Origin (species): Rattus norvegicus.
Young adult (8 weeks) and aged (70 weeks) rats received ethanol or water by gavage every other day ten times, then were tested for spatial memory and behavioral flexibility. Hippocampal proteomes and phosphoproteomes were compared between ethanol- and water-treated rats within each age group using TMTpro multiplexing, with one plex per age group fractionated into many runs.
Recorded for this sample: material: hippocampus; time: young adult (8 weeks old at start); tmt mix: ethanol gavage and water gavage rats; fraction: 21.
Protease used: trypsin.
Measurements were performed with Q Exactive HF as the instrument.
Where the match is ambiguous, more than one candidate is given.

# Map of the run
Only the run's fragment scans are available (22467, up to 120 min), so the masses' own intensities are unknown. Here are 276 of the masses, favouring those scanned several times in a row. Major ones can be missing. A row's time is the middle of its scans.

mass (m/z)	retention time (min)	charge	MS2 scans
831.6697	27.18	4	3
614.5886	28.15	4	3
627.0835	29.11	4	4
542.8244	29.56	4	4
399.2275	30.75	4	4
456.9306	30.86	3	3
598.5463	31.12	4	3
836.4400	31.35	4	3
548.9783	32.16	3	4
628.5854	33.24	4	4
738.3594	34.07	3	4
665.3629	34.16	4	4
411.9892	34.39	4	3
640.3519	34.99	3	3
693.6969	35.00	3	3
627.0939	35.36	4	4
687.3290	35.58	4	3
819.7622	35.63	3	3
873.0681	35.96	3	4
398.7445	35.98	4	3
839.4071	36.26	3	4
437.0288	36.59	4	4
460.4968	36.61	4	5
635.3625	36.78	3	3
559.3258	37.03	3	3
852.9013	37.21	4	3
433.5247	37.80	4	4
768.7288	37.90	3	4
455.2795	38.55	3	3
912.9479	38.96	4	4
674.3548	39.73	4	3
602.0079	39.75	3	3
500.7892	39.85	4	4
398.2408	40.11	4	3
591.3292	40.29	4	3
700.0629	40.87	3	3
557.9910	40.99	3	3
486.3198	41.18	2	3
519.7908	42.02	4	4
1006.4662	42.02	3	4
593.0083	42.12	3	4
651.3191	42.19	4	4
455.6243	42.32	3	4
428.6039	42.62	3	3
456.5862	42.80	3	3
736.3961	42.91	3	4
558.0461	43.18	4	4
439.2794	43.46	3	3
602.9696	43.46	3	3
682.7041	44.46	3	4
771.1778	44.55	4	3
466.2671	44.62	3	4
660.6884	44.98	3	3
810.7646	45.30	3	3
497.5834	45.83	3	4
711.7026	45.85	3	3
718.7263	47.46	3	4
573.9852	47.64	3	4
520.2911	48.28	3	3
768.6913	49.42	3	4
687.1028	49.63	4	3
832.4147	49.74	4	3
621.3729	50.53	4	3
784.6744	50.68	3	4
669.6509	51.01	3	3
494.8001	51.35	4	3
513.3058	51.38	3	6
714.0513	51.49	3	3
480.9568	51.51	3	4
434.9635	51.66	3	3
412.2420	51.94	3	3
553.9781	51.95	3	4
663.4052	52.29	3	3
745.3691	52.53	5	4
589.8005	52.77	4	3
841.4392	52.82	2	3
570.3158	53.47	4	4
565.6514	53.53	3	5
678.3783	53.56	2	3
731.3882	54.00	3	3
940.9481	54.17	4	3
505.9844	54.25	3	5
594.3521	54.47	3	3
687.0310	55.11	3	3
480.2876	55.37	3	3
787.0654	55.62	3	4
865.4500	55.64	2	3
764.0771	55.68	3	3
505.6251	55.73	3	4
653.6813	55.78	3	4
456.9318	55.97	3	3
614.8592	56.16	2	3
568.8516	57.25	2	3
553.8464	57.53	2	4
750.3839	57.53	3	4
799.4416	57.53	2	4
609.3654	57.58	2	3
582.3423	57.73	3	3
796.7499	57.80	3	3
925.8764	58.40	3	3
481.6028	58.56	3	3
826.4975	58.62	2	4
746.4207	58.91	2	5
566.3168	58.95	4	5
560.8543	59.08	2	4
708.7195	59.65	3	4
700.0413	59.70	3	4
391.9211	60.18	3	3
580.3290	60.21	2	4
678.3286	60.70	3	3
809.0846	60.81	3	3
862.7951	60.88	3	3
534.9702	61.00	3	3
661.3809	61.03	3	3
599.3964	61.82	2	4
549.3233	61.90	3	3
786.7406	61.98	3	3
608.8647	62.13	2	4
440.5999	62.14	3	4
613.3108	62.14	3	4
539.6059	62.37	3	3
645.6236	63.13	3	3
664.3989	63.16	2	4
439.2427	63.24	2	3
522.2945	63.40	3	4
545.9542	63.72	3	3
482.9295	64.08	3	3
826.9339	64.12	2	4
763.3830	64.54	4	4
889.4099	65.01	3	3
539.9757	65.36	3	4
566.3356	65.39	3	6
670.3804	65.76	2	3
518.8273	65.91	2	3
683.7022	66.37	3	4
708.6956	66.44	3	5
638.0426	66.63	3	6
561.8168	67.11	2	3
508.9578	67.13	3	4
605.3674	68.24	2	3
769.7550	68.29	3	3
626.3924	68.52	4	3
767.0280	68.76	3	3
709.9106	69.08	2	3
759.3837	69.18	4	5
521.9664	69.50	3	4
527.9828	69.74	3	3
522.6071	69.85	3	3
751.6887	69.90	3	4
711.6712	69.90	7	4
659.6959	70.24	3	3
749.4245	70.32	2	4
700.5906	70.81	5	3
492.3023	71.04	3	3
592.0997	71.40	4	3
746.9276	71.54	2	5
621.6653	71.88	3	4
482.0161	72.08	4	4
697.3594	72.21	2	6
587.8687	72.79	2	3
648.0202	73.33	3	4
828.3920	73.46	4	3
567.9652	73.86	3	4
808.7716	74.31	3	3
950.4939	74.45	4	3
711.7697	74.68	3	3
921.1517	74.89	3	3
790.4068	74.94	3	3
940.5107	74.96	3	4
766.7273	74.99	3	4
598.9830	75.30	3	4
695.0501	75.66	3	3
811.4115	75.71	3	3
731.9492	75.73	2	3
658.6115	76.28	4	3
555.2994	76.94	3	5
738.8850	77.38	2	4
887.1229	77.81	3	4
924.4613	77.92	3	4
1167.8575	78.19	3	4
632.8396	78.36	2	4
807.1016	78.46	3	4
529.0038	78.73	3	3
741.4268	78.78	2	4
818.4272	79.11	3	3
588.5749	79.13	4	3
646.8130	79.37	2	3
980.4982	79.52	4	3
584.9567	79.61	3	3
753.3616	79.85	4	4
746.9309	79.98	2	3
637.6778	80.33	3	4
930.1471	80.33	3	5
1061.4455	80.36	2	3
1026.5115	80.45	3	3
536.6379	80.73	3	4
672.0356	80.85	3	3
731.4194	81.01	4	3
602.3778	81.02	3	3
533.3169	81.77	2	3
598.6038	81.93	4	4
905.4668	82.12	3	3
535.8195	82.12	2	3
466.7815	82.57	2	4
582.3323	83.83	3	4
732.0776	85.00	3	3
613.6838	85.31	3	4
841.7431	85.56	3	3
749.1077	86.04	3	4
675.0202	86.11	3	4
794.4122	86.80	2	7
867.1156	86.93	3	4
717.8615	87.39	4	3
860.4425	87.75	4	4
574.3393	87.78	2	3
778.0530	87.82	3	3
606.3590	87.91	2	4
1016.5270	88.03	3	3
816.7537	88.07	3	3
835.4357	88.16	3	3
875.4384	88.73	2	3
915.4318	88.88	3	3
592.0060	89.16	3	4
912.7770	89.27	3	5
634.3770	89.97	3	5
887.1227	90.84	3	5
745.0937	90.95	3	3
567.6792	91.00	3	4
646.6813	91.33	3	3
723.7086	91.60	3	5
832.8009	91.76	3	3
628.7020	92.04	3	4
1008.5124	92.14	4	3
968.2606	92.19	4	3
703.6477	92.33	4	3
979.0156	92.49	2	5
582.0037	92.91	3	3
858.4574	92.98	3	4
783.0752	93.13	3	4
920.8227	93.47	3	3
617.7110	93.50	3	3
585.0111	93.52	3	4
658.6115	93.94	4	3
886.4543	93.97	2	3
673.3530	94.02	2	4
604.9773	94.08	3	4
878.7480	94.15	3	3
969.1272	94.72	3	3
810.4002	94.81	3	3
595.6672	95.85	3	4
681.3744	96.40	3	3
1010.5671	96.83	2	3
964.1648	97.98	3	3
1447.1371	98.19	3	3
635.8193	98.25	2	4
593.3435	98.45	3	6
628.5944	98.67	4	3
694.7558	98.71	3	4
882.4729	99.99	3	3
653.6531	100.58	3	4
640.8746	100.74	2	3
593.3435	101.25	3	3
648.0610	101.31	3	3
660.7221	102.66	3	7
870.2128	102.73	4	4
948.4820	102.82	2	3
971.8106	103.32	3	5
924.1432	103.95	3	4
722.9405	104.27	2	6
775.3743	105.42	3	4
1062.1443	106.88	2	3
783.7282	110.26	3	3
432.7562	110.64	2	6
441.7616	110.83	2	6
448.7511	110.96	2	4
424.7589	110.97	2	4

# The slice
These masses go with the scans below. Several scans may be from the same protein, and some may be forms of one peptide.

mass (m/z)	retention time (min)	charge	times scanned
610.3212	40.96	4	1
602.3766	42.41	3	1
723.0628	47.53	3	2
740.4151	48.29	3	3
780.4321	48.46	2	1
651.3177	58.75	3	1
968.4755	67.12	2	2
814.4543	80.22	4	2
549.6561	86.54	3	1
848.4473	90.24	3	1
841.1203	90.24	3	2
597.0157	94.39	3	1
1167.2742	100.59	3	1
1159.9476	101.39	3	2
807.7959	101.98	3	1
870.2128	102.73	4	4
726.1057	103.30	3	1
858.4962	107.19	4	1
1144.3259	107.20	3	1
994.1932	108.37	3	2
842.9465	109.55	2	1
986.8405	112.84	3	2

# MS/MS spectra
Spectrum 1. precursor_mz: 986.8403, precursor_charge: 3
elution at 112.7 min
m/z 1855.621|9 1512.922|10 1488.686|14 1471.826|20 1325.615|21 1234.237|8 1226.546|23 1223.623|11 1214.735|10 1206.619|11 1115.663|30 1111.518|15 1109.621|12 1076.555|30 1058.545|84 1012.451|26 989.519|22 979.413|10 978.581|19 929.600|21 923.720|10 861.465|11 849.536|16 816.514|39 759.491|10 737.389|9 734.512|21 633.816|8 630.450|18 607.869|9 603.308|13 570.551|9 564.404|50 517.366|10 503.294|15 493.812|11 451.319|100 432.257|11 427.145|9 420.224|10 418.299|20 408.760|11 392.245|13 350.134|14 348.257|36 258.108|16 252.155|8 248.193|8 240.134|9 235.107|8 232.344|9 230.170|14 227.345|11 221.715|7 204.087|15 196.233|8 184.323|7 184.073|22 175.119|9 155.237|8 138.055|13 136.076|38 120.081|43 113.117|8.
Explained peaks: none
Potential peptides: unidentified

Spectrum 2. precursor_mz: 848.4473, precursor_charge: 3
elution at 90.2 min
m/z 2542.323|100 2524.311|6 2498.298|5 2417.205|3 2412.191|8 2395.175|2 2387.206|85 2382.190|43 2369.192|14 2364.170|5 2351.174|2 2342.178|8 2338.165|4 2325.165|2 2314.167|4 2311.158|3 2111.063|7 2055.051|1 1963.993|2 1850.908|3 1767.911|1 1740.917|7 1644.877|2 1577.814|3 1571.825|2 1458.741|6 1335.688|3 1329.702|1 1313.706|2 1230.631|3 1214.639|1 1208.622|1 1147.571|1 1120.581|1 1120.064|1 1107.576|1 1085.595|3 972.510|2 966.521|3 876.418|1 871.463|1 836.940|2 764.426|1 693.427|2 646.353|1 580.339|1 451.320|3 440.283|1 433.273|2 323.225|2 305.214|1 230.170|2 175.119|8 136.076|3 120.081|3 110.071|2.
Explained peaks:
175.12	y1 +R
646.35	y6
871.46	y8 +PQ
972.51	y9 +T
1085.60	y10 +L
1214.64	y11 +E
1313.71	y12 +V
1577.81	y14 +LE(+21.98)
1850.91	y17 +SGE
1963.99	y18 +L
2111.06	y19 +F
433.27	b1 +(+304.21)-Q
580.34	b2 +F
693.43	b3 +L
966.52	b6 +SGE
1230.63	b8 +LE(+21.98)
1329.70	b9 +V
1458.74	b10 +E
1571.83	b11 +L
120.08	imm F
305.21	intact tag
Potential peptides:
1. (+304.21)-QFLSGELEVELTPQGTLAER, carrying a sodium ion in place of a proton (+21.982 Da) at an undetermined site (very likely, 90%)
From: Succinyl-CoA:3-ketoacid coenzyme A transferase 1, mitochondrial (Oxct1, B2GV06)

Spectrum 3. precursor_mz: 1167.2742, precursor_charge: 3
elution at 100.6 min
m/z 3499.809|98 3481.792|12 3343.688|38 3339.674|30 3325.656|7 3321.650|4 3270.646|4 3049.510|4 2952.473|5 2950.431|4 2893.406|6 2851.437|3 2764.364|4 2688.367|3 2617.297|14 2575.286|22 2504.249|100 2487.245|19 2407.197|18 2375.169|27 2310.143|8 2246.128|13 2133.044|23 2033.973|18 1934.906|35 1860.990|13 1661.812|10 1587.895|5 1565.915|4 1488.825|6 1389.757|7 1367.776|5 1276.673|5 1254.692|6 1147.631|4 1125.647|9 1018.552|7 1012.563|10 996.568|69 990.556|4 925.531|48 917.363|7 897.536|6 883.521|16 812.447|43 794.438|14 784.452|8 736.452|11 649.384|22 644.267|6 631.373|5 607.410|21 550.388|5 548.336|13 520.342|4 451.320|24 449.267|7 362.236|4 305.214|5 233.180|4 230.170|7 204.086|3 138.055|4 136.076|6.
Explained peaks:
451.32	y1 +K(+304.21)
550.39	y2 +V
607.41	y3 +G
736.45	y4 +E
883.52	y5 +F
1012.56	y6 +E
1125.65	y7 +L
1254.69	y8 +E
1367.78	y9 +L
1565.92	y11 +VV
1860.99	y14 +ASD(+21.98)
2310.14	y18
2407.20	y19 +P
2504.25	y20 +P
2575.29	y21 +A
2688.37	y22 +I
2851.44	y23 +Y
2952.47	y24 +T
362.24	b1 +(+304.21)-G
449.27	b2 +S
548.34	b3 +V
649.38	b4 +T
812.45	b5 +Y
925.53	b6 +I
996.57	b7 +A
1934.91	b16
2033.97	b17 +V
2133.04	b18 +V
2246.13	b19 +L
2375.17	b20 +E
2617.30	b22 +LE
2764.36	b23 +F
2893.41	b24 +E
2950.43	b25 +G
3049.51	b26 +V
631.37	b4-18
794.44	b5-18
520.34	a3
784.45	a5
897.54	a6
3499.81	p
644.27	PPGNYD internal
136.08	imm Y
305.21	intact tag
Potential peptides:
1. (+304.21)-GSVTYIAPPGNYDASDVVLELEFEGVK(+304.21) with a sodium ion in place of a proton (+21.982 Da); the site is not settled (very likely, 90%)
From: V-type proton ATPase catalytic subunit A (Atp6v1a, A0A1W2Q641)

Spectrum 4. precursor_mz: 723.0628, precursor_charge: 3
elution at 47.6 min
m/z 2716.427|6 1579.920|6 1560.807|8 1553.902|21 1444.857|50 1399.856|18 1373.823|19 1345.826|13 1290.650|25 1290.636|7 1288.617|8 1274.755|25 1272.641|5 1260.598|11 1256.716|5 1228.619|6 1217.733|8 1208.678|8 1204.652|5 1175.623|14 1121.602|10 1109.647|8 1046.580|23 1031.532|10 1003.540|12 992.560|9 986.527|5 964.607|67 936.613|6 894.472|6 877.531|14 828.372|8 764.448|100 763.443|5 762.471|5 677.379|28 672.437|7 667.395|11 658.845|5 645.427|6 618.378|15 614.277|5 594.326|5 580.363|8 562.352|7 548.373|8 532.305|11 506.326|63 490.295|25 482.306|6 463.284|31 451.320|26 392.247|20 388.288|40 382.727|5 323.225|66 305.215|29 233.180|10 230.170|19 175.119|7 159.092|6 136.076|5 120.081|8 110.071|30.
Explained peaks:
451.32	y1 +K(+304.21)
580.36	y2 +E
667.40	y3 +S
764.45	y4 +P
382.73	y4(2+)
877.53	y5 +I
992.56	y6 +D
1121.60	y7 +E
1553.90	y8 +K(+304.21)
392.25	b1 +(+304.21)-S
463.28	b2 +A
614.28	b3 +C(+47.98)
1046.58	b4 +K(+304.21)
1175.62	b5 +E
1290.65	b6 +D
562.35	y2-18
1272.64	b6-18
677.38	K(+304.21)ED internal
828.37	C(+47.98)K(+304.21)ED internal
305.22	intact tag
Potential peptides:
1. (+304.21)-SAC(+47.98)K(+304.21)EDIPSEK(+304.21) (very likely, 90%)
From: Astrocytic phosphoprotein PEA-15 (Pea15, Q5U318)

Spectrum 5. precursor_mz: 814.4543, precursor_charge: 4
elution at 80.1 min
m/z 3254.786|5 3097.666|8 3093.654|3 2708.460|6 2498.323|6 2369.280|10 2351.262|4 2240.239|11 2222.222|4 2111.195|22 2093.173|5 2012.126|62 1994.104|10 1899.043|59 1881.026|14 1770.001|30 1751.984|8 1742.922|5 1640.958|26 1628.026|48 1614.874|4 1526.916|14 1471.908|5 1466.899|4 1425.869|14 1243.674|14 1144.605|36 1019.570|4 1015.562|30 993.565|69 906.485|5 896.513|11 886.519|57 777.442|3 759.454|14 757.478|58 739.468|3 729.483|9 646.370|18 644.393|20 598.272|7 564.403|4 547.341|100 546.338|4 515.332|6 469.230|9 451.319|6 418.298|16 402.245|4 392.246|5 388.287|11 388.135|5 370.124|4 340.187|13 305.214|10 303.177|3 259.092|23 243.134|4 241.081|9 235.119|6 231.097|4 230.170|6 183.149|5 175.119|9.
Explained peaks:
175.12	y1 +R
303.18	y2 +Q
402.25	y3 +V
515.33	y4 +L
646.37	y5 +M
759.45	y6 +I
896.51	y7 +H
993.57	y8 +P
1425.87	y9 +K(+304.21)
1526.92	y10 +T
1640.96	y11 +N
1770.00	y12 +E
1899.04	y13 +E
2012.13	y14 +I
2111.20	y15 +V
2240.24	y16 +E
2369.28	y17 +E
2498.32	y18 +E
2708.46	y20 +PL
418.30	b1 +(+304.21)-L
547.34	b2 +E
644.39	b3 +P
757.48	b4 +L
886.52	b5 +E
1015.56	b6 +E
1144.61	b7 +E
1243.67	b8 +V
1751.98	y12-18
1881.03	y13-18
1994.10	y14-18
2093.17	y15-18
2222.22	y16-18
2351.26	y17-18
739.47	b4-18
729.48	a4
3254.79	p
231.10	EE-28 internal
235.12	PH internal
241.08	EE-18 internal
243.13	LE internal
259.09	EE internal
340.19	EPL internal
370.12	EEE-18 internal
388.14	EEE internal
469.23	EPLE internal
598.27	PLEEE internal
777.44	ENTK(+304.21) internal
305.21	intact tag
Potential peptides:
1. (+304.21)-LEPLEEEVIEENTK(+304.21)PHIMLVQR (near certain, 99%)
From: N-terminal EF-hand calcium-binding protein 1 (Necab1, Q9ESB5)

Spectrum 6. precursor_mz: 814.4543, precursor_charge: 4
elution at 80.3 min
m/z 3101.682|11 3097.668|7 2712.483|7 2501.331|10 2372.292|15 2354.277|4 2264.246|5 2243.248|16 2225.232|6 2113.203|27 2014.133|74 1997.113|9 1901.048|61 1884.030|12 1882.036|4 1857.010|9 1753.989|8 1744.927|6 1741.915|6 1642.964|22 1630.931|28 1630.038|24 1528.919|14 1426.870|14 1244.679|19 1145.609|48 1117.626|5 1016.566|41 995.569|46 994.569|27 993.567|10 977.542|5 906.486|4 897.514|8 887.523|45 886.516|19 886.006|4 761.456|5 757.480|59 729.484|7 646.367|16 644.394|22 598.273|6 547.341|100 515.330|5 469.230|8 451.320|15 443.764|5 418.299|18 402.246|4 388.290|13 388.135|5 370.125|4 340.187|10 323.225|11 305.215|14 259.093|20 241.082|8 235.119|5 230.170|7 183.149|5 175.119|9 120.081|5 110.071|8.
The same precursor as scan 5 and at about the same time. Recurring here: scan 5's b3, b4, b5, y1, y3, y4, y5 and y8.
Explained peaks:
175.12	y1 +R
402.25	y3 +VQ
515.33	y4 +L
646.37	y5 +M
993.57	y8 +PHI
418.30	b1 +(+304.21)-L
547.34	b2 +E
644.39	b3 +P
757.48	b4 +L
886.52	b5 +E
729.48	a4
340.19	EPL internal
370.13	EEE-18 internal
388.14	EEE internal
469.23	EPLE internal
598.27	PLEEE internal
110.07	imm H
305.22	intact tag
Potential peptides:
1. (+304.21)-LEPLEEEVIEENTK(+304.21)PHIMLVQR (very likely, 90%)
From: N-terminal EF-hand calcium-binding protein 1 (Necab1, Q9ESB5)

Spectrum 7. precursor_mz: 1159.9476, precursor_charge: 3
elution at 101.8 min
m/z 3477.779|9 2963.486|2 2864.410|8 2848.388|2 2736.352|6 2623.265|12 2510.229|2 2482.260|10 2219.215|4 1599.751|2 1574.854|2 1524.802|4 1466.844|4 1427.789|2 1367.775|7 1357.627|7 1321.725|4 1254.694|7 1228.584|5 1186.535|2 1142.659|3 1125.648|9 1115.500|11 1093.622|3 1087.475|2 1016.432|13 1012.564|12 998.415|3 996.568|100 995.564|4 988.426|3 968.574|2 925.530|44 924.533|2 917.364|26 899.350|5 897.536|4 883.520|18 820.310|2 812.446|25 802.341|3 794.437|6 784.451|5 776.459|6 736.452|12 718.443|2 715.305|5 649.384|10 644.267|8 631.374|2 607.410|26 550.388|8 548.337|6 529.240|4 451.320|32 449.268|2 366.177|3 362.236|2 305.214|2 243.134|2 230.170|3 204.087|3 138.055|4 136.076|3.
Relative to scan 3, this peptide measures about 21.98 Da lighter. Recurring here: scan 3's y2, y3, y4, y5, y6, y7, y8 and y9. Moved by the same mass: scan 3's y20 to 2482.26.
Explained peaks:
451.32	y1 +K(+304.21)
550.39	y2 +V
607.41	y3 +G
736.45	y4 +E
883.52	y5 +F
1012.56	y6 +E
1125.65	y7 +L
1254.69	y8 +E
1367.78	y9 +L
1466.84	y10 +V
2482.26	y20
362.24	b1 +(+304.21)-G
449.27	b2 +S
548.34	b3 +V
649.38	b4 +T
812.45	b5 +Y
925.53	b6 +I
996.57	b7 +A
1093.62	b8 +P
1524.80	b12
718.44	y4-18
631.37	b4-18
794.44	b5-18
784.45	a5
897.54	a6
968.57	a7
243.13	LE internal
366.18	PPGN internal
529.24	PPGNY internal
644.27	PPGNYD internal
136.08	imm Y
305.21	intact tag
Potential peptides:
1. (+304.21)-GSVTYIAPPGNYDASDVVLELEFEGVK(+304.21) (near certain, 99%)
From: V-type proton ATPase catalytic subunit A (Atp6v1a, A0A1W2Q641)

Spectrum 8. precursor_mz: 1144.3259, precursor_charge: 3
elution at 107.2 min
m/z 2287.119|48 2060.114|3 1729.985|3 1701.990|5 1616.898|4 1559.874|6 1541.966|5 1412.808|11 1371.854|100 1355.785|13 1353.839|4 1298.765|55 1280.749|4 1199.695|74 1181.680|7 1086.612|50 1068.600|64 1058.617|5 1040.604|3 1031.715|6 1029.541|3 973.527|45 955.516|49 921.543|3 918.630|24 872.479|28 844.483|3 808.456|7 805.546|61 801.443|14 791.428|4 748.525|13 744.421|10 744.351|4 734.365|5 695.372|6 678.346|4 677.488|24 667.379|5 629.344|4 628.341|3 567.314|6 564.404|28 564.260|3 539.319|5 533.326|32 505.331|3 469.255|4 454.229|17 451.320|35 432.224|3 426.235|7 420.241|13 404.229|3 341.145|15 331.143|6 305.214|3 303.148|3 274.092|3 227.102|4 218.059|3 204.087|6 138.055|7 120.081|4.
Explained peaks:
451.32	y1 +K(+304.21)
564.40	y2 +L
677.49	y3 +L
748.53	y4 +A
805.55	y5 +G
918.63	y6 +I
1031.72	y7 +L
1371.85	y10 +PEN
1541.97	y12 +GI
1701.99	y13 +C(+57.02)
420.24	b1 +(+304.21)-D
533.33	b2 +I
744.42	b4 +PN
801.44	b5 +G
872.48	b6 +A
973.53	b7 +T
1086.61	b8 +L
1199.70	b9 +L
1298.77	b10 +V
1355.79	b11 +G
1412.81	b12 +G
1559.87	b13 +F
1616.90	b14 +G
1729.99	b15 +L
2060.11	b18 +C(+57.02)GI
1353.84	y10-18
955.52	b7-18
1068.60	b8-18
1181.68	b9-18
1280.75	b10-18
505.33	a2
844.48	a6
1058.62	a8
218.06	C(+57.02)G internal
227.10	PE internal
331.14	GLC(+57.02) internal
341.15	PEN internal
454.23	IPEN internal
567.31	PENLI internal
120.08	imm F
305.21	intact tag
Potential peptides:
1. (+304.21)-DIPNGATLLVGGFGLC(+57.02)GIPENLIGALLK(+304.21) (near certain, 99%)
From: Succinyl-CoA:3-ketoacid coenzyme A transferase 1, mitochondrial (Oxct1, B2GV06)

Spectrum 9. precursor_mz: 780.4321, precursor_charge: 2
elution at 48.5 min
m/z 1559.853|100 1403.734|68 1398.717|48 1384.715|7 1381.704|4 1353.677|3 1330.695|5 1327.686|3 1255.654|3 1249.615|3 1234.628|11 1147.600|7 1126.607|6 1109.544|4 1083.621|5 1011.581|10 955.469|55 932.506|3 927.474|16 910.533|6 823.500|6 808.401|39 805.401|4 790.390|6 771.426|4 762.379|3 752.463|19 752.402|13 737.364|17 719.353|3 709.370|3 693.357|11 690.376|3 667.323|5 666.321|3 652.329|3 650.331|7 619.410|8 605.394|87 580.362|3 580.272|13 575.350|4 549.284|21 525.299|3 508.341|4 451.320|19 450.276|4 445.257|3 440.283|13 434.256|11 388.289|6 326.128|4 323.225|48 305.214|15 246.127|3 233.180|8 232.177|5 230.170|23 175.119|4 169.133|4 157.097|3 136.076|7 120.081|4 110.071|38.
Explained peaks:
451.32	y1 +K(+304.21)
508.34	y2 +G
605.39	y3 +P
752.46	y4 +F
823.50	y5 +A
910.53	y6 +S
1011.58	y7 +T
1126.61	y8 +D
434.26	b1 +(+304.21)-E
549.28	b2 +D
650.33	b3 +T
737.36	b4 +S
808.40	b5 +A
955.47	b6 +F
1109.54	b8 +PG
719.35	b4-18
790.39	b5-18
709.37	a4
927.47	a6
771.43	p-18(2+)
1559.85	p
120.08	imm F
305.21	intact tag
Potential peptides:
1. (+304.21)-EDTSAFPGK(+304.21) (near certain, 99%)
From: FHF complex subunit HOOK interacting protein 2A (Fhip2a, D4A3I5)

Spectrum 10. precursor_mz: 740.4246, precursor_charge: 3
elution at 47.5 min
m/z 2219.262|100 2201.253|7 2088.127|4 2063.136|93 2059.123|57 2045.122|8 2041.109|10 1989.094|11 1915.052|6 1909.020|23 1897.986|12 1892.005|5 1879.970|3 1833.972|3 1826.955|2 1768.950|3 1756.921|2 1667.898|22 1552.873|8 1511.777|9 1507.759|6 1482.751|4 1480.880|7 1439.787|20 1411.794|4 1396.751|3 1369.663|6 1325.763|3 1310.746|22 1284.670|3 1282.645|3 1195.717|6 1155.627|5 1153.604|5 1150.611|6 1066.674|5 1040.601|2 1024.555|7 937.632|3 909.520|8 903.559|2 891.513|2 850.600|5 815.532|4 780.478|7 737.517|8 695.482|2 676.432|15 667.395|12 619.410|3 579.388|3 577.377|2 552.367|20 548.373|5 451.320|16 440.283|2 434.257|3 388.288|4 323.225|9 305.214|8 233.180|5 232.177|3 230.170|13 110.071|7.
Explained peaks:
451.32	y1 +K(+304.21)
552.37	y2 +T
667.40	y3 +D
780.48	y4 +L
909.52	y5 +E
1024.56	y6 +D
1369.66	y9 +SEE
1482.75	y10 +I
737.52	b1 +(+304.21)-K(+304.21)
850.60	b2 +I
937.63	b3 +S
1066.67	b4 +E
1195.72	b5 +E
1310.75	b6 +D
1439.79	b7 +E
1552.87	b8 +L
1667.90	b9 +D
1768.95	b10 +T
891.51	y5-18
1411.79	a7
2219.26	p
305.21	intact tag
Potential peptides:
1. (+304.21)-K(+304.21)ISEEDELDTK(+304.21) (near certain, 99%)
From: Astrocytic phosphoprotein PEA-15 (Pea15, Q5U318)

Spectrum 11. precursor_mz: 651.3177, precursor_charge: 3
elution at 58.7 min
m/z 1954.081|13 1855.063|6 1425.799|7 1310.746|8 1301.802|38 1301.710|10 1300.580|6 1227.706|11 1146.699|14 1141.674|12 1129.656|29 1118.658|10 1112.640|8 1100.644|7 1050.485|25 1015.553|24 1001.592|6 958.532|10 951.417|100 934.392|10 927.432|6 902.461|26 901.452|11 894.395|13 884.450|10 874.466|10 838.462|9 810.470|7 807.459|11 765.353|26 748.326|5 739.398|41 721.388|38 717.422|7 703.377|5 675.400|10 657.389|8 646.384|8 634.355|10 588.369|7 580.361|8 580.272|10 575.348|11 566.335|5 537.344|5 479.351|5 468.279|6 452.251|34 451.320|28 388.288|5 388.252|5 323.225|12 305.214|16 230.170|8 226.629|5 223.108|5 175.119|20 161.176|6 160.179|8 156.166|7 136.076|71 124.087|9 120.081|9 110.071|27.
Explained peaks:
175.12	y1 +R
580.27	y4 +EFE
765.35	y6 +NA
894.40	y7 +E
951.42	y8 +G
1050.49	y9 +V
1300.58	y11 +SY
452.25	b1 +(+304.21)-M(+15.99)
739.40	b4 +ISS
902.46	b5 +Y
748.33	y6-17
934.39	y8-17
588.37	b3-64
634.36	b3-18
675.40	b4-64
721.39	b4-18
838.46	b5-64
884.45	b5-18
537.34	a2
874.47	a5
120.08	imm F
136.08	imm Y
305.21	intact tag
Potential peptides:
1. (+304.21)-M(+15.99)ISSYVGENAEFER (near certain, 99%)
From: Succinyl-CoA:3-ketoacid coenzyme A transferase 1, mitochondrial (Oxct1, B2GV06)

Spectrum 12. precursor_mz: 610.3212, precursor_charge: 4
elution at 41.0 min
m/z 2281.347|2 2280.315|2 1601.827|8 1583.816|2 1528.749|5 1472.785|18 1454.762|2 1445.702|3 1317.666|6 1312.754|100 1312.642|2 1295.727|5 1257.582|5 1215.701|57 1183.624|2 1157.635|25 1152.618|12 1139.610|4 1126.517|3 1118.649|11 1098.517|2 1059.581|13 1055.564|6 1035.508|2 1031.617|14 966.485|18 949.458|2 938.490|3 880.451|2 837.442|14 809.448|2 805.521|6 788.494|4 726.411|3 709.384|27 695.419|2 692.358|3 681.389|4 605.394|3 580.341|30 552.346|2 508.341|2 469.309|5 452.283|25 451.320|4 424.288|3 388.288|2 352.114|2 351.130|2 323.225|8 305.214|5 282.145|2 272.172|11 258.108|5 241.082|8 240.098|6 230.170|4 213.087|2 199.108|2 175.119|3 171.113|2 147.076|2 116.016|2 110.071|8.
Explained peaks:
451.32	y1 +K(+304.21)
805.52	y4 +PTR
1031.62	y6 +PE
1118.65	y7 +S
1215.70	y8 +P
1312.75	y9 +P
1472.79	y10 +C(+57.02)
1601.83	y11 +E
452.28	b1 +(+304.21)-F
580.34	b2 +Q
709.38	b3 +E
837.44	b4 +Q
966.49	b5 +E
1126.52	b6 +C(+57.02)
788.49	y4-17
1295.73	y9-17
1454.76	y10-18
1583.82	y11-18
692.36	b3-17
949.46	b5-17
424.29	a1
552.35	a2
681.39	a3
809.45	a4
938.49	a5
1098.52	a6
171.11	PT-28 internal
199.11	PT internal
240.10	QE-18 internal
258.11	QE internal
282.15	PPS internal
305.21	intact tag
Potential peptides:
1. (+304.21)-FQEQEC(+57.02)PPSPEPTRK(+304.21) (near certain, 99%)
From: RCG40097 (Rras2, F7ESH4)

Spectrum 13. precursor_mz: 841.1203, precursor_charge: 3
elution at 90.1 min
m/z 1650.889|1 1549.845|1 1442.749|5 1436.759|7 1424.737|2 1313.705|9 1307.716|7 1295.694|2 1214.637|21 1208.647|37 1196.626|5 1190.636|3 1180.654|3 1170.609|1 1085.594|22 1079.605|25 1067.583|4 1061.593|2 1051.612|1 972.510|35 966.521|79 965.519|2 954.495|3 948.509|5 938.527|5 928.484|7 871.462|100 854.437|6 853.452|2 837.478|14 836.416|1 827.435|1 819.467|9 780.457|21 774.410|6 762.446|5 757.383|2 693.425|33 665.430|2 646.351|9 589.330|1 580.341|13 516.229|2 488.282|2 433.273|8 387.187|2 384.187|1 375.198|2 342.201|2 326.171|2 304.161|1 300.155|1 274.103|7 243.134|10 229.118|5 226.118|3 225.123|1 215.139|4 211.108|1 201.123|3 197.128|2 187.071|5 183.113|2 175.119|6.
Against scan 2, this peptide measures about 21.98 Da lighter. Shared peaks include scan 2's b6, y1, y6, y8, y9, y10, y11 and y12. Moved by the same mass: scan 2's b8 to 1208.65, b9 to 1307.72, b10 to 1436.76, b11 to 1549.85.
Explained peaks:
175.12	y1 +R
304.16	y2 +E
375.20	y3 +A
488.28	y4 +L
589.33	y5 +T
646.35	y6 +G
774.41	y7 +Q
871.46	y8 +P
972.51	y9 +T
1085.59	y10 +L
1214.64	y11 +E
1313.71	y12 +V
1442.75	y13 +E
433.27	b1 +(+304.21)-Q
580.34	b2 +F
693.43	b3 +L
780.46	b4 +S
837.48	b5 +G
966.52	b6 +E
1079.61	b7 +L
1208.65	b8 +E
1307.72	b9 +V
1436.76	b10 +E
1549.85	b11 +L
1650.89	b12 +T
757.38	y7-17
853.45	y8-18
854.44	y8-17
954.50	y9-18
1067.58	y10-18
1196.63	y11-18
1295.69	y12-18
1424.74	y13-18
762.45	b4-18
819.47	b5-18
948.51	b6-18
1061.59	b7-18
1190.64	b8-18
665.43	a3
938.53	a6
1051.61	a7
1180.65	a8
183.11	LS-18 internal
187.07	GE internal
197.13	LT-18 internal
201.12	LS internal
211.11	EV-18 internal
215.14	LT internal
225.12	EL-18 internal
226.12	PQ internal
229.12	EV internal
243.13	EL internal
274.10	SGE internal
300.16	GEL internal
342.20	LEV internal
384.19	TPQG internal
387.19	LSGE internal
Potential peptides:
1. (+304.21)-QFLSGELEVELTPQGTLAER (near certain, 99%)
From: Succinyl-CoA:3-ketoacid coenzyme A transferase 1, mitochondrial (Oxct1, B2GV06)

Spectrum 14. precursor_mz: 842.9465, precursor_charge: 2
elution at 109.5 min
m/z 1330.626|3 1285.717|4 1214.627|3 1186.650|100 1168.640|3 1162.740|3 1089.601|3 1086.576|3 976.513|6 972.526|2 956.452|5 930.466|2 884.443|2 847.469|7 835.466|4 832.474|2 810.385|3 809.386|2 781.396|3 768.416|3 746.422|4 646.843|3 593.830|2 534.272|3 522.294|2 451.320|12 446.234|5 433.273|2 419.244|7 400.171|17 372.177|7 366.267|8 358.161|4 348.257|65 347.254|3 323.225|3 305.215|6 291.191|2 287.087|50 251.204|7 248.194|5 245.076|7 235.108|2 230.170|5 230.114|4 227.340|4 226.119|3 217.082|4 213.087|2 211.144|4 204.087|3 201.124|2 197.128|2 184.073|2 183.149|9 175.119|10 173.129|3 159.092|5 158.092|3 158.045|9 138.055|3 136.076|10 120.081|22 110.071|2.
Explained peaks: none
Potential peptides: no reliable match

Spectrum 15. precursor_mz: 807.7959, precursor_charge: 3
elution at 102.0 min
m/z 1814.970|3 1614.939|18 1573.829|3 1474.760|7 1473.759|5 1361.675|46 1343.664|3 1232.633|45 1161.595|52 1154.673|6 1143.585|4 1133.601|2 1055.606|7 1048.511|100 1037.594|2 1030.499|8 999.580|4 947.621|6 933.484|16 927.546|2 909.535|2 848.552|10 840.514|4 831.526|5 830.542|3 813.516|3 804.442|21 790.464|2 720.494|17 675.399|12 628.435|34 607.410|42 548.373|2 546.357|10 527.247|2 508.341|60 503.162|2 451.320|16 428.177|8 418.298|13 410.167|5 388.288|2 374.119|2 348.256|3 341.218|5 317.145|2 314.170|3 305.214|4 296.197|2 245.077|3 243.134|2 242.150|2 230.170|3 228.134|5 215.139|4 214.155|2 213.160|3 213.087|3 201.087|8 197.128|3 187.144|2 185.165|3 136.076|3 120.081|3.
Explained peaks:
451.32	y1 +K(+304.21)
508.34	y2 +G
607.41	y3 +V
720.49	y4 +L
848.55	y5 +Q
947.62	y6 +V
418.30	b1 +(+304.21)-L
546.36	b2 +Q
675.40	b3 +E
804.44	b4 +E
933.48	b5 +E
1048.51	b6 +D
1161.60	b7 +L
1232.63	b8 +A
1361.68	b9 +E
1474.76	b10 +I
1573.83	b11 +V
1814.97	b13 +QL
831.53	y5-17
1030.50	b6-18
1143.59	b7-18
1343.66	b9-18
1133.60	a7
185.17	IV-28 internal
201.09	AE internal
213.16	IV internal
214.16	QL-28 internal
215.14	EI-28 internal
228.13	VQ internal
242.15	QL internal
243.13	EI internal
245.08	ED internal
314.17	LAE internal
341.22	IVQ internal
374.12	EED internal
503.16	EEED internal
305.21	intact tag
Potential peptides:
1. (+304.21)-LQEEEDLAEIVQLVGK(+304.21) (near certain, 99%)
From: V-type proton ATPase catalytic subunit A (Atp6v1a, A0A1W2Q641)

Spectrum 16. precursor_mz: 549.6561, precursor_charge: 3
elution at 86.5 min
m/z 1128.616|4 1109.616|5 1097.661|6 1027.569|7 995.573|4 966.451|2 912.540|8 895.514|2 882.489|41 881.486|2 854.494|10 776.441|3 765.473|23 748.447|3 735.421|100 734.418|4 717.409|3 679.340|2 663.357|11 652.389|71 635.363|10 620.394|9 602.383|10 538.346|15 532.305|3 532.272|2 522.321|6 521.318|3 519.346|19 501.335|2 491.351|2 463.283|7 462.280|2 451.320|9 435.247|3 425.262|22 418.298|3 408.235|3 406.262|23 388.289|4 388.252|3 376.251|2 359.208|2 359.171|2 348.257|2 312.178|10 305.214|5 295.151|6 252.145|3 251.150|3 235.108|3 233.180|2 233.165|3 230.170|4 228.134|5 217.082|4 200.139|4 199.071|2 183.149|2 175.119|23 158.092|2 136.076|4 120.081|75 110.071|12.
Explained peaks:
175.12	y1 +R
312.18	y2 +H
425.26	y3 +L
538.35	y4 +I
652.39	y5 +N
765.47	y6 +I
912.54	y7 +F
1027.57	y8 +D
1128.62	y9 +T
406.26	b1 +(+304.21)-T
519.35	b2 +I
620.39	b3 +T
735.42	b4 +D
882.49	b5 +F
995.57	b6 +I
1109.62	b7 +N
158.09	y1-17
295.15	y2-17
408.24	y3-17
521.32	y4-17
635.36	y5-17
748.45	y6-17
895.51	y7-17
501.34	b2-18
602.38	b3-18
717.41	b4-18
491.35	a2
854.49	a5
199.07	TD-18 internal
200.14	IN-28 internal
217.08	TD internal
228.13	IN internal
251.15	LH internal
110.07	imm H
120.08	imm F
305.21	intact tag
Potential peptides:
1. (+304.21)-TITDFINILHR (near certain, 99%)
From: 5'-AMP-activated protein kinase subunit gamma-1 (Prkag1, P80385)

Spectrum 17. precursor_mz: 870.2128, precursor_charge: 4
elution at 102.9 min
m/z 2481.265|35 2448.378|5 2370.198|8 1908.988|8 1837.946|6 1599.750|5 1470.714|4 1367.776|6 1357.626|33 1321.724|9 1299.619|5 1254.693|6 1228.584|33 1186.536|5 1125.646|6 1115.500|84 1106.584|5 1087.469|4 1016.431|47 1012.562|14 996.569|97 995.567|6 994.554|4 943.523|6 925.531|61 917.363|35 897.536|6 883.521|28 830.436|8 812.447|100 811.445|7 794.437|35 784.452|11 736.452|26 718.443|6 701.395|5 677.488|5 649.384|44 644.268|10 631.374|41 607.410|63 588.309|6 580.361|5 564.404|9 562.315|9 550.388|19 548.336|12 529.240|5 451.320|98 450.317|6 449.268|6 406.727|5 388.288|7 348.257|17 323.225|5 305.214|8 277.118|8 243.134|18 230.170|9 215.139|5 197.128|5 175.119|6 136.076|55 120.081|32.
The same neutral mass as scan 7, at another charge. Recurring here: scan 7's y2, y3, y4, y5, y6, y7, y8 and y9.
Explained peaks:
451.32	y1 +K(+304.21)
550.39	y2 +V
607.41	y3 +G
736.45	y4 +E
883.52	y5 +F
1012.56	y6 +E
1125.65	y7 +L
1254.69	y8 +E
1367.78	y9 +L
449.27	b2 +(+304.21)-GS
548.34	b3 +V
649.38	b4 +T
812.45	b5 +Y
925.53	b6 +I
996.57	b7 +A
718.44	y4-18
994.55	y6-18
631.37	b4-18
794.44	b5-18
784.45	a5
897.54	a6
215.14	LE-28 internal
243.13	LE internal
277.12	EF internal
529.24	PPGNY internal
644.27	PPGNYD internal
120.08	imm F
136.08	imm Y
305.21	intact tag
Potential peptides:
1. (+304.21)-GSVTYIAPPGNYDASDVVLELEFEGVK(+304.21) (near certain, 99%)
From: V-type proton ATPase catalytic subunit A (Atp6v1a, A0A1W2Q641)

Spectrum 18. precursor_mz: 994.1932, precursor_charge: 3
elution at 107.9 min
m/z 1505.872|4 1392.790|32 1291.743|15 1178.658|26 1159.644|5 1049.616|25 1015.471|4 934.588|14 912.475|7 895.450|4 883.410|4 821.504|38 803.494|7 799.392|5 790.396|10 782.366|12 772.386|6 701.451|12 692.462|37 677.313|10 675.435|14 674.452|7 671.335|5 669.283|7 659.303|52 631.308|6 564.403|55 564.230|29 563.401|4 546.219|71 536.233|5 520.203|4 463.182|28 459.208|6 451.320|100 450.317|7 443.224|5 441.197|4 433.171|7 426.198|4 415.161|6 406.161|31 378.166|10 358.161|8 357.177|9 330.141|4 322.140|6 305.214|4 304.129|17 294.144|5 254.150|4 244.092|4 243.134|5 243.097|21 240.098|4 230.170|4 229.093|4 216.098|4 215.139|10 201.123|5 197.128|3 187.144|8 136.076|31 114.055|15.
Explained peaks:
451.32	y1 +K(+304.21)
564.40	y2 +L
692.46	y3 +Q
821.50	y4 +E
934.59	y5 +L
1049.62	y6 +D
1178.66	y7 +E
1291.74	y8 +L
1392.79	y9 +T
1505.87	y10 +I
114.06	b1 +(+42.01)-A
243.10	b2 +E
406.16	b3 +Y
463.18	b4 +G
564.23	b5 +T
677.31	b6 +L
790.40	b7 +L
674.45	y3-18
675.44	y3-17
803.49	y4-18
546.22	b5-18
659.30	b6-18
772.39	b7-18
1015.47	b9-18
378.17	a3
536.23	a5
187.14	TL-28 internal
197.13	TL-18 internal
215.14	TL internal
216.10	TN internal
229.09	NN internal
243.13	LE internal
244.09	QD internal
304.13	YGT-18 internal
322.14	YGT internal
330.14	TNN internal
357.18	LQD internal
358.16	LED internal
443.22	LTNN internal
459.21	TLED internal
136.08	imm Y
305.21	intact tag
Potential peptides:
1. (+42.01)-AEYGTLLQDLTNNITLEDLEQLK(+304.21) (near certain, 99%)
From: Astrocytic phosphoprotein PEA-15 (Pea15, Q5U318)

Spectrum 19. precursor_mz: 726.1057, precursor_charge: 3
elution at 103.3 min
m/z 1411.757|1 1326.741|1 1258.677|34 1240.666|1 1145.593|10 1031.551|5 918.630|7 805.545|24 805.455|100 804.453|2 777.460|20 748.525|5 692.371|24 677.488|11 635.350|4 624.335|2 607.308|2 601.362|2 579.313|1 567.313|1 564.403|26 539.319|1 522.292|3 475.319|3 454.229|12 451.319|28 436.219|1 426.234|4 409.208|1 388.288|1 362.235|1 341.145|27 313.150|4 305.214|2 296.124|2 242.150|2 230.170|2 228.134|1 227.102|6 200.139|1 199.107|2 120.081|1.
Relative to scan 8, this peptide measures about 1254.66 Da lighter. Shared peaks include scan 8's y1, y2, y3, y4, y5 and y6. Shifted by that mass: scan 8's b14 to 362.24 (b1 here), b15 to 475.32 (b2 here), b18 to 805.46 (b5 here).
Explained peaks:
451.32	y1 +K(+304.21)
564.40	y2 +L
677.49	y3 +L
748.53	y4 +A
805.55	y5 +G
918.63	y6 +I
362.24	b1 +(+304.21)-G
475.32	b2 +L
635.35	b3 +C(+57.02)
692.37	b4 +G
805.46	b5 +I
1031.55	b7 +PE
1145.59	b8 +N
1258.68	b9 +L
1240.67	b9-18
1411.76	b11-17
777.46	a5
199.11	PE-28 internal
200.14	NL-28 internal
227.10	PE internal
228.13	NL internal
242.15	IGA internal
341.15	PEN internal
454.23	IPEN internal
567.31	PENLI internal
624.34	PENLIG internal
305.21	intact tag
Potential peptides:
1. (+304.21)-GLC(+57.02)GIPENLIGALLK(+304.21) (near certain, 99%)
From: Succinyl-CoA:3-ketoacid coenzyme A transferase 1, mitochondrial (Oxct1, B2GV06)

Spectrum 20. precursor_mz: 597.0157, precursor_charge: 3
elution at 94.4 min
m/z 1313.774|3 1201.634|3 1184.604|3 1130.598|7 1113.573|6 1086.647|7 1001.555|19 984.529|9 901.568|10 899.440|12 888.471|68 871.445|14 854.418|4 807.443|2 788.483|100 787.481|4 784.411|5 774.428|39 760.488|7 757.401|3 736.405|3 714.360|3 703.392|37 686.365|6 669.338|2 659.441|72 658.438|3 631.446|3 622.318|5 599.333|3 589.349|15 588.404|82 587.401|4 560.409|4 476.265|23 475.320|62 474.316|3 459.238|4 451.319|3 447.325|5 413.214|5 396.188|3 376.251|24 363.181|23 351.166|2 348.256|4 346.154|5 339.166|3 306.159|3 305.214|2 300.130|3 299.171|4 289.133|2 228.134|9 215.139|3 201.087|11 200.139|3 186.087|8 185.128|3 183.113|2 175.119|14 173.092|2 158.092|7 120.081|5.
Explained peaks:
175.12	y1 +R
306.16	y2 +M
363.18	y3 +G
476.27	y4 +L
589.35	y5 +L
703.39	y6 +N
774.43	y7 +A
888.47	y8 +N
1001.56	y9 +L
1130.60	y10 +E
1201.63	y11 +A
376.25	b1 +(+304.21)-A
475.32	b2 +V
588.40	b3 +L
659.44	b4 +A
788.48	b5 +E
901.57	b6 +L
1086.65	b8 +NA
1313.77	b10 +NL
158.09	y1-17
289.13	y2-17
346.15	y3-17
459.24	y4-17
686.37	y6-17
757.40	y7-17
871.45	y8-17
984.53	y9-17
1113.57	y10-17
1184.60	y11-17
348.26	a1
447.33	a2
560.41	a3
631.45	a4
760.49	a5
173.09	AE-28 internal
185.13	LA internal
186.09	NA internal
200.14	LN-28 internal
201.09	AE internal
228.13	LN internal
299.17	LNA internal
300.13	NAN internal
413.21	LNAN internal
305.21	intact tag
Potential peptides:
1. (+304.21)-AVLAELNANLLGMR (near certain, 99%)
From: Ribosome quality control complex subunit NEMF (Nemf, A0A8I6A2E1)

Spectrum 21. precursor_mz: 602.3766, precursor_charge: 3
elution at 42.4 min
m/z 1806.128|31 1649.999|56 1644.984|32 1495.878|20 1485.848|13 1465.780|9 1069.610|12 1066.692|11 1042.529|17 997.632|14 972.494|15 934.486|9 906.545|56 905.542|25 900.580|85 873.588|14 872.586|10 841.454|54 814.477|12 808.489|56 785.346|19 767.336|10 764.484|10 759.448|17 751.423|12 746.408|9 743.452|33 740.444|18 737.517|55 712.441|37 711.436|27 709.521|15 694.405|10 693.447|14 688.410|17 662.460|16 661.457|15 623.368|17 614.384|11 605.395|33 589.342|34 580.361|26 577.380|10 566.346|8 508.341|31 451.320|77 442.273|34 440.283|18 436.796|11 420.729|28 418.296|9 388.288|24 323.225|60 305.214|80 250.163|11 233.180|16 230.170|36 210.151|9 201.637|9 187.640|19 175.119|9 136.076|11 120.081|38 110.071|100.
Explained peaks:
451.32	y1 +K(+304.21)
614.38	y2 +Y
711.44	y3 +P
808.49	y4 +P
905.54	y5 +P
737.52	b1 +(+304.21)-K(+304.21)
900.58	b2 +Y
997.63	b3 +P
694.41	y3-17
709.52	a1
872.59	a2
136.08	imm Y
305.21	intact tag
Potential peptides:
1. (+304.21)-K(+304.21)YPPPYK(+304.21) (near certain, 99%)
From: Ubiquitin associated protein 2-like (Ubap2l, A0A8I5ZWV5)

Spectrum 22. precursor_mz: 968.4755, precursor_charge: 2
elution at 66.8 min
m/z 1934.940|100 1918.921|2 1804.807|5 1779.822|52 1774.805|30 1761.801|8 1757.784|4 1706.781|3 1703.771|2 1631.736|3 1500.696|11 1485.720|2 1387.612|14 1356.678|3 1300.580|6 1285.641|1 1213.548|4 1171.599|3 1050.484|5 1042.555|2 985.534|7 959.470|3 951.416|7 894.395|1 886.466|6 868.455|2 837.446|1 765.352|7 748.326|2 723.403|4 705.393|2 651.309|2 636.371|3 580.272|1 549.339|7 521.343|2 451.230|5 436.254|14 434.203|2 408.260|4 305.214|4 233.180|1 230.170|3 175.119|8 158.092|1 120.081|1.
Compared with scan 11, this peptide measures about 15.99 Da lighter. Recurring here: scan 11's y1, y4, y6, y7, y8, y9 and y11. Shifted by that mass: scan 11's b1 to 436.25, b4 to 723.40, b5 to 886.47.
Explained peaks:
175.12	y1 +R
451.23	y3 +FE
580.27	y4 +E
651.31	y5 +A
765.35	y6 +N
894.40	y7 +E
951.42	y8 +G
1050.48	y9 +V
1213.55	y10 +Y
1300.58	y11 +S
1387.61	y12 +S
1500.70	y13 +I
436.25	b1 +(+304.21)-M
549.34	b2 +I
636.37	b3 +S
723.40	b4 +S
886.47	b5 +Y
985.53	b6 +V
1042.56	b7 +G
1171.60	b8 +E
1285.64	b9 +N
1356.68	b10 +A
1485.72	b11 +E
158.09	y1-17
434.20	y3-17
748.33	y6-17
705.39	b4-18
868.46	b5-18
408.26	a1
521.34	a2
959.47	p-18(2+)
120.08	imm F
305.21	intact tag
Potential peptides:
1. (+304.21)-MISSYVGENAEFER (near certain, 99%)
From: Succinyl-CoA:3-ketoacid coenzyme A transferase 1, mitochondrial (Oxct1, B2GV06)

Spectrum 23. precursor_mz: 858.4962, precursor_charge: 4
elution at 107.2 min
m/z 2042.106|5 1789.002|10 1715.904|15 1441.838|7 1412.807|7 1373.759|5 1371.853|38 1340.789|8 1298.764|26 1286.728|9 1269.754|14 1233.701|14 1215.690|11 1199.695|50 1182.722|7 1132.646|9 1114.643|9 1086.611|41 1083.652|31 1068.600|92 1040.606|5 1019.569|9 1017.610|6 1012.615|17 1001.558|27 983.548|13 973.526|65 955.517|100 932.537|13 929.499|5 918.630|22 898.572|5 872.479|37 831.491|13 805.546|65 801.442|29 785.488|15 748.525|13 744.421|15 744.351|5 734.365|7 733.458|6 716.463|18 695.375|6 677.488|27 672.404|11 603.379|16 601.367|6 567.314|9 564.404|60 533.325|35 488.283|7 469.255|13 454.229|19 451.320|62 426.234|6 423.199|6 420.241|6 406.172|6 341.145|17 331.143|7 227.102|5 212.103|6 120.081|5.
Same neutral mass as scan 8, at another charge and at about the same time. The peaks in common include scan 8's b12, y1, y2, y3, y4, y5, y6 and y10.
Explained peaks:
451.32	y1 +K(+304.21)
564.40	y2 +L
677.49	y3 +L
748.53	y4 +A
805.55	y5 +G
918.63	y6 +I
1371.85	y10
420.24	b1 +(+304.21)-D
533.33	b2 +I
744.42	b4 +PN
801.44	b5 +G
872.48	b6 +A
973.53	b7 +T
1086.61	b8 +L
1199.70	b9 +L
1298.76	b10 +V
1412.81	b12 +GG
955.52	b7-18
1068.60	b8-18
2042.11	b18-18
212.10	PN internal
227.10	PE internal
331.14	GLC(+57.02) internal
341.15	PEN internal
454.23	IPEN internal
567.31	PENLI internal
120.08	imm F
Potential peptides:
1. (+304.21)-DIPNGATLLVGGFGLC(+57.02)GIPENLIGALLK(+304.21) (near certain, 99%)
From: Succinyl-CoA:3-ketoacid coenzyme A transferase 1, mitochondrial (Oxct1, B2GV06)

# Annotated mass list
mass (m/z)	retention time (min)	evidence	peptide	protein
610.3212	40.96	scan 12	(+304.21)-FQEQEC(+57.02)PPSPEPTRK(+304.21)	Rras2
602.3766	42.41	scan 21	(+304.21)-K(+304.21)YPPPYK(+304.21)	Ubap2l
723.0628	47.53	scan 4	(+304.21)-SAC(+47.98)K(+304.21)EDIPSEK(+304.21)	Pea15
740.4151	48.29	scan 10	(+304.21)-K(+304.21)ISEEDELDTK(+304.21)	Pea15
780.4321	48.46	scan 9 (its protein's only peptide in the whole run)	(+304.21)-EDTSAFPGK(+304.21)	Fhip2a (rests on one peptide)
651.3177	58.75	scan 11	(+304.21)-M(+15.99)ISSYVGENAEFER	Oxct1
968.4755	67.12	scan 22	(+304.21)-MISSYVGENAEFER	Oxct1
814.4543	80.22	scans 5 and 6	(+304.21)-LEPLEEEVIEENTK(+304.21)PHIMLVQR	Necab1
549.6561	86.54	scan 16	(+304.21)-TITDFINILHR	Prkag1
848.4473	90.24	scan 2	(+304.21)-QFLSGELEVELTPQGTLAER + a sodium ion in place of a proton (+21.982 Da) (site open)	Oxct1
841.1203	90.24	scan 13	(+304.21)-QFLSGELEVELTPQGTLAER	Oxct1
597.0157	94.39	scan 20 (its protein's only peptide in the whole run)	(+304.21)-AVLAELNANLLGMR	Nemf (rests on one peptide)
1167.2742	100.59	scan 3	(+304.21)-GSVTYIAPPGNYDASDVVLELEFEGVK(+304.21), carrying a sodium ion in place of a proton (+21.982 Da) at an undetermined site	Atp6v1a
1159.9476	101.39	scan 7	(+304.21)-GSVTYIAPPGNYDASDVVLELEFEGVK(+304.21)	Atp6v1a
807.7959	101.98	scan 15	(+304.21)-LQEEEDLAEIVQLVGK(+304.21)	Atp6v1a
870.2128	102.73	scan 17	(+304.21)-GSVTYIAPPGNYDASDVVLELEFEGVK(+304.21)	Atp6v1a
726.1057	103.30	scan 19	(+304.21)-GLC(+57.02)GIPENLIGALLK(+304.21)	Oxct1
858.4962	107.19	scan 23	(+304.21)-DIPNGATLLVGGFGLC(+57.02)GIPENLIGALLK(+304.21)	Oxct1
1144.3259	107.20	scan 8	(+304.21)-DIPNGATLLVGGFGLC(+57.02)GIPENLIGALLK(+304.21)	Oxct1
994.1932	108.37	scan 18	(+42.01)-AEYGTLLQDLTNNITLEDLEQLK(+304.21)	Pea15
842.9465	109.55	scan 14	unassigned	-
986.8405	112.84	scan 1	unassigned	-

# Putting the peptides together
- Scans 2, 8, 11, 13, 19, 22 and 23: 4 peptides of Succinyl-CoA:3-ketoacid coenzyme A transferase 1, mitochondrial (Oxct1, B2GV06). These scans cover residues 52-79 and 111-144 of its 520 residues.
- Scans 3, 7, 15 and 17: 2 peptides of V-type proton ATPase catalytic subunit A (Atp6v1a, A0A1W2Q641). These scans cover residues 220-246 and 529-544 of its 663 residues.
- Scans 4, 10 and 18: 3 peptides of Astrocytic phosphoprotein PEA-15 (Pea15, Q5U318). These scans cover residues 2-35 and 88-98 of its 130 residues.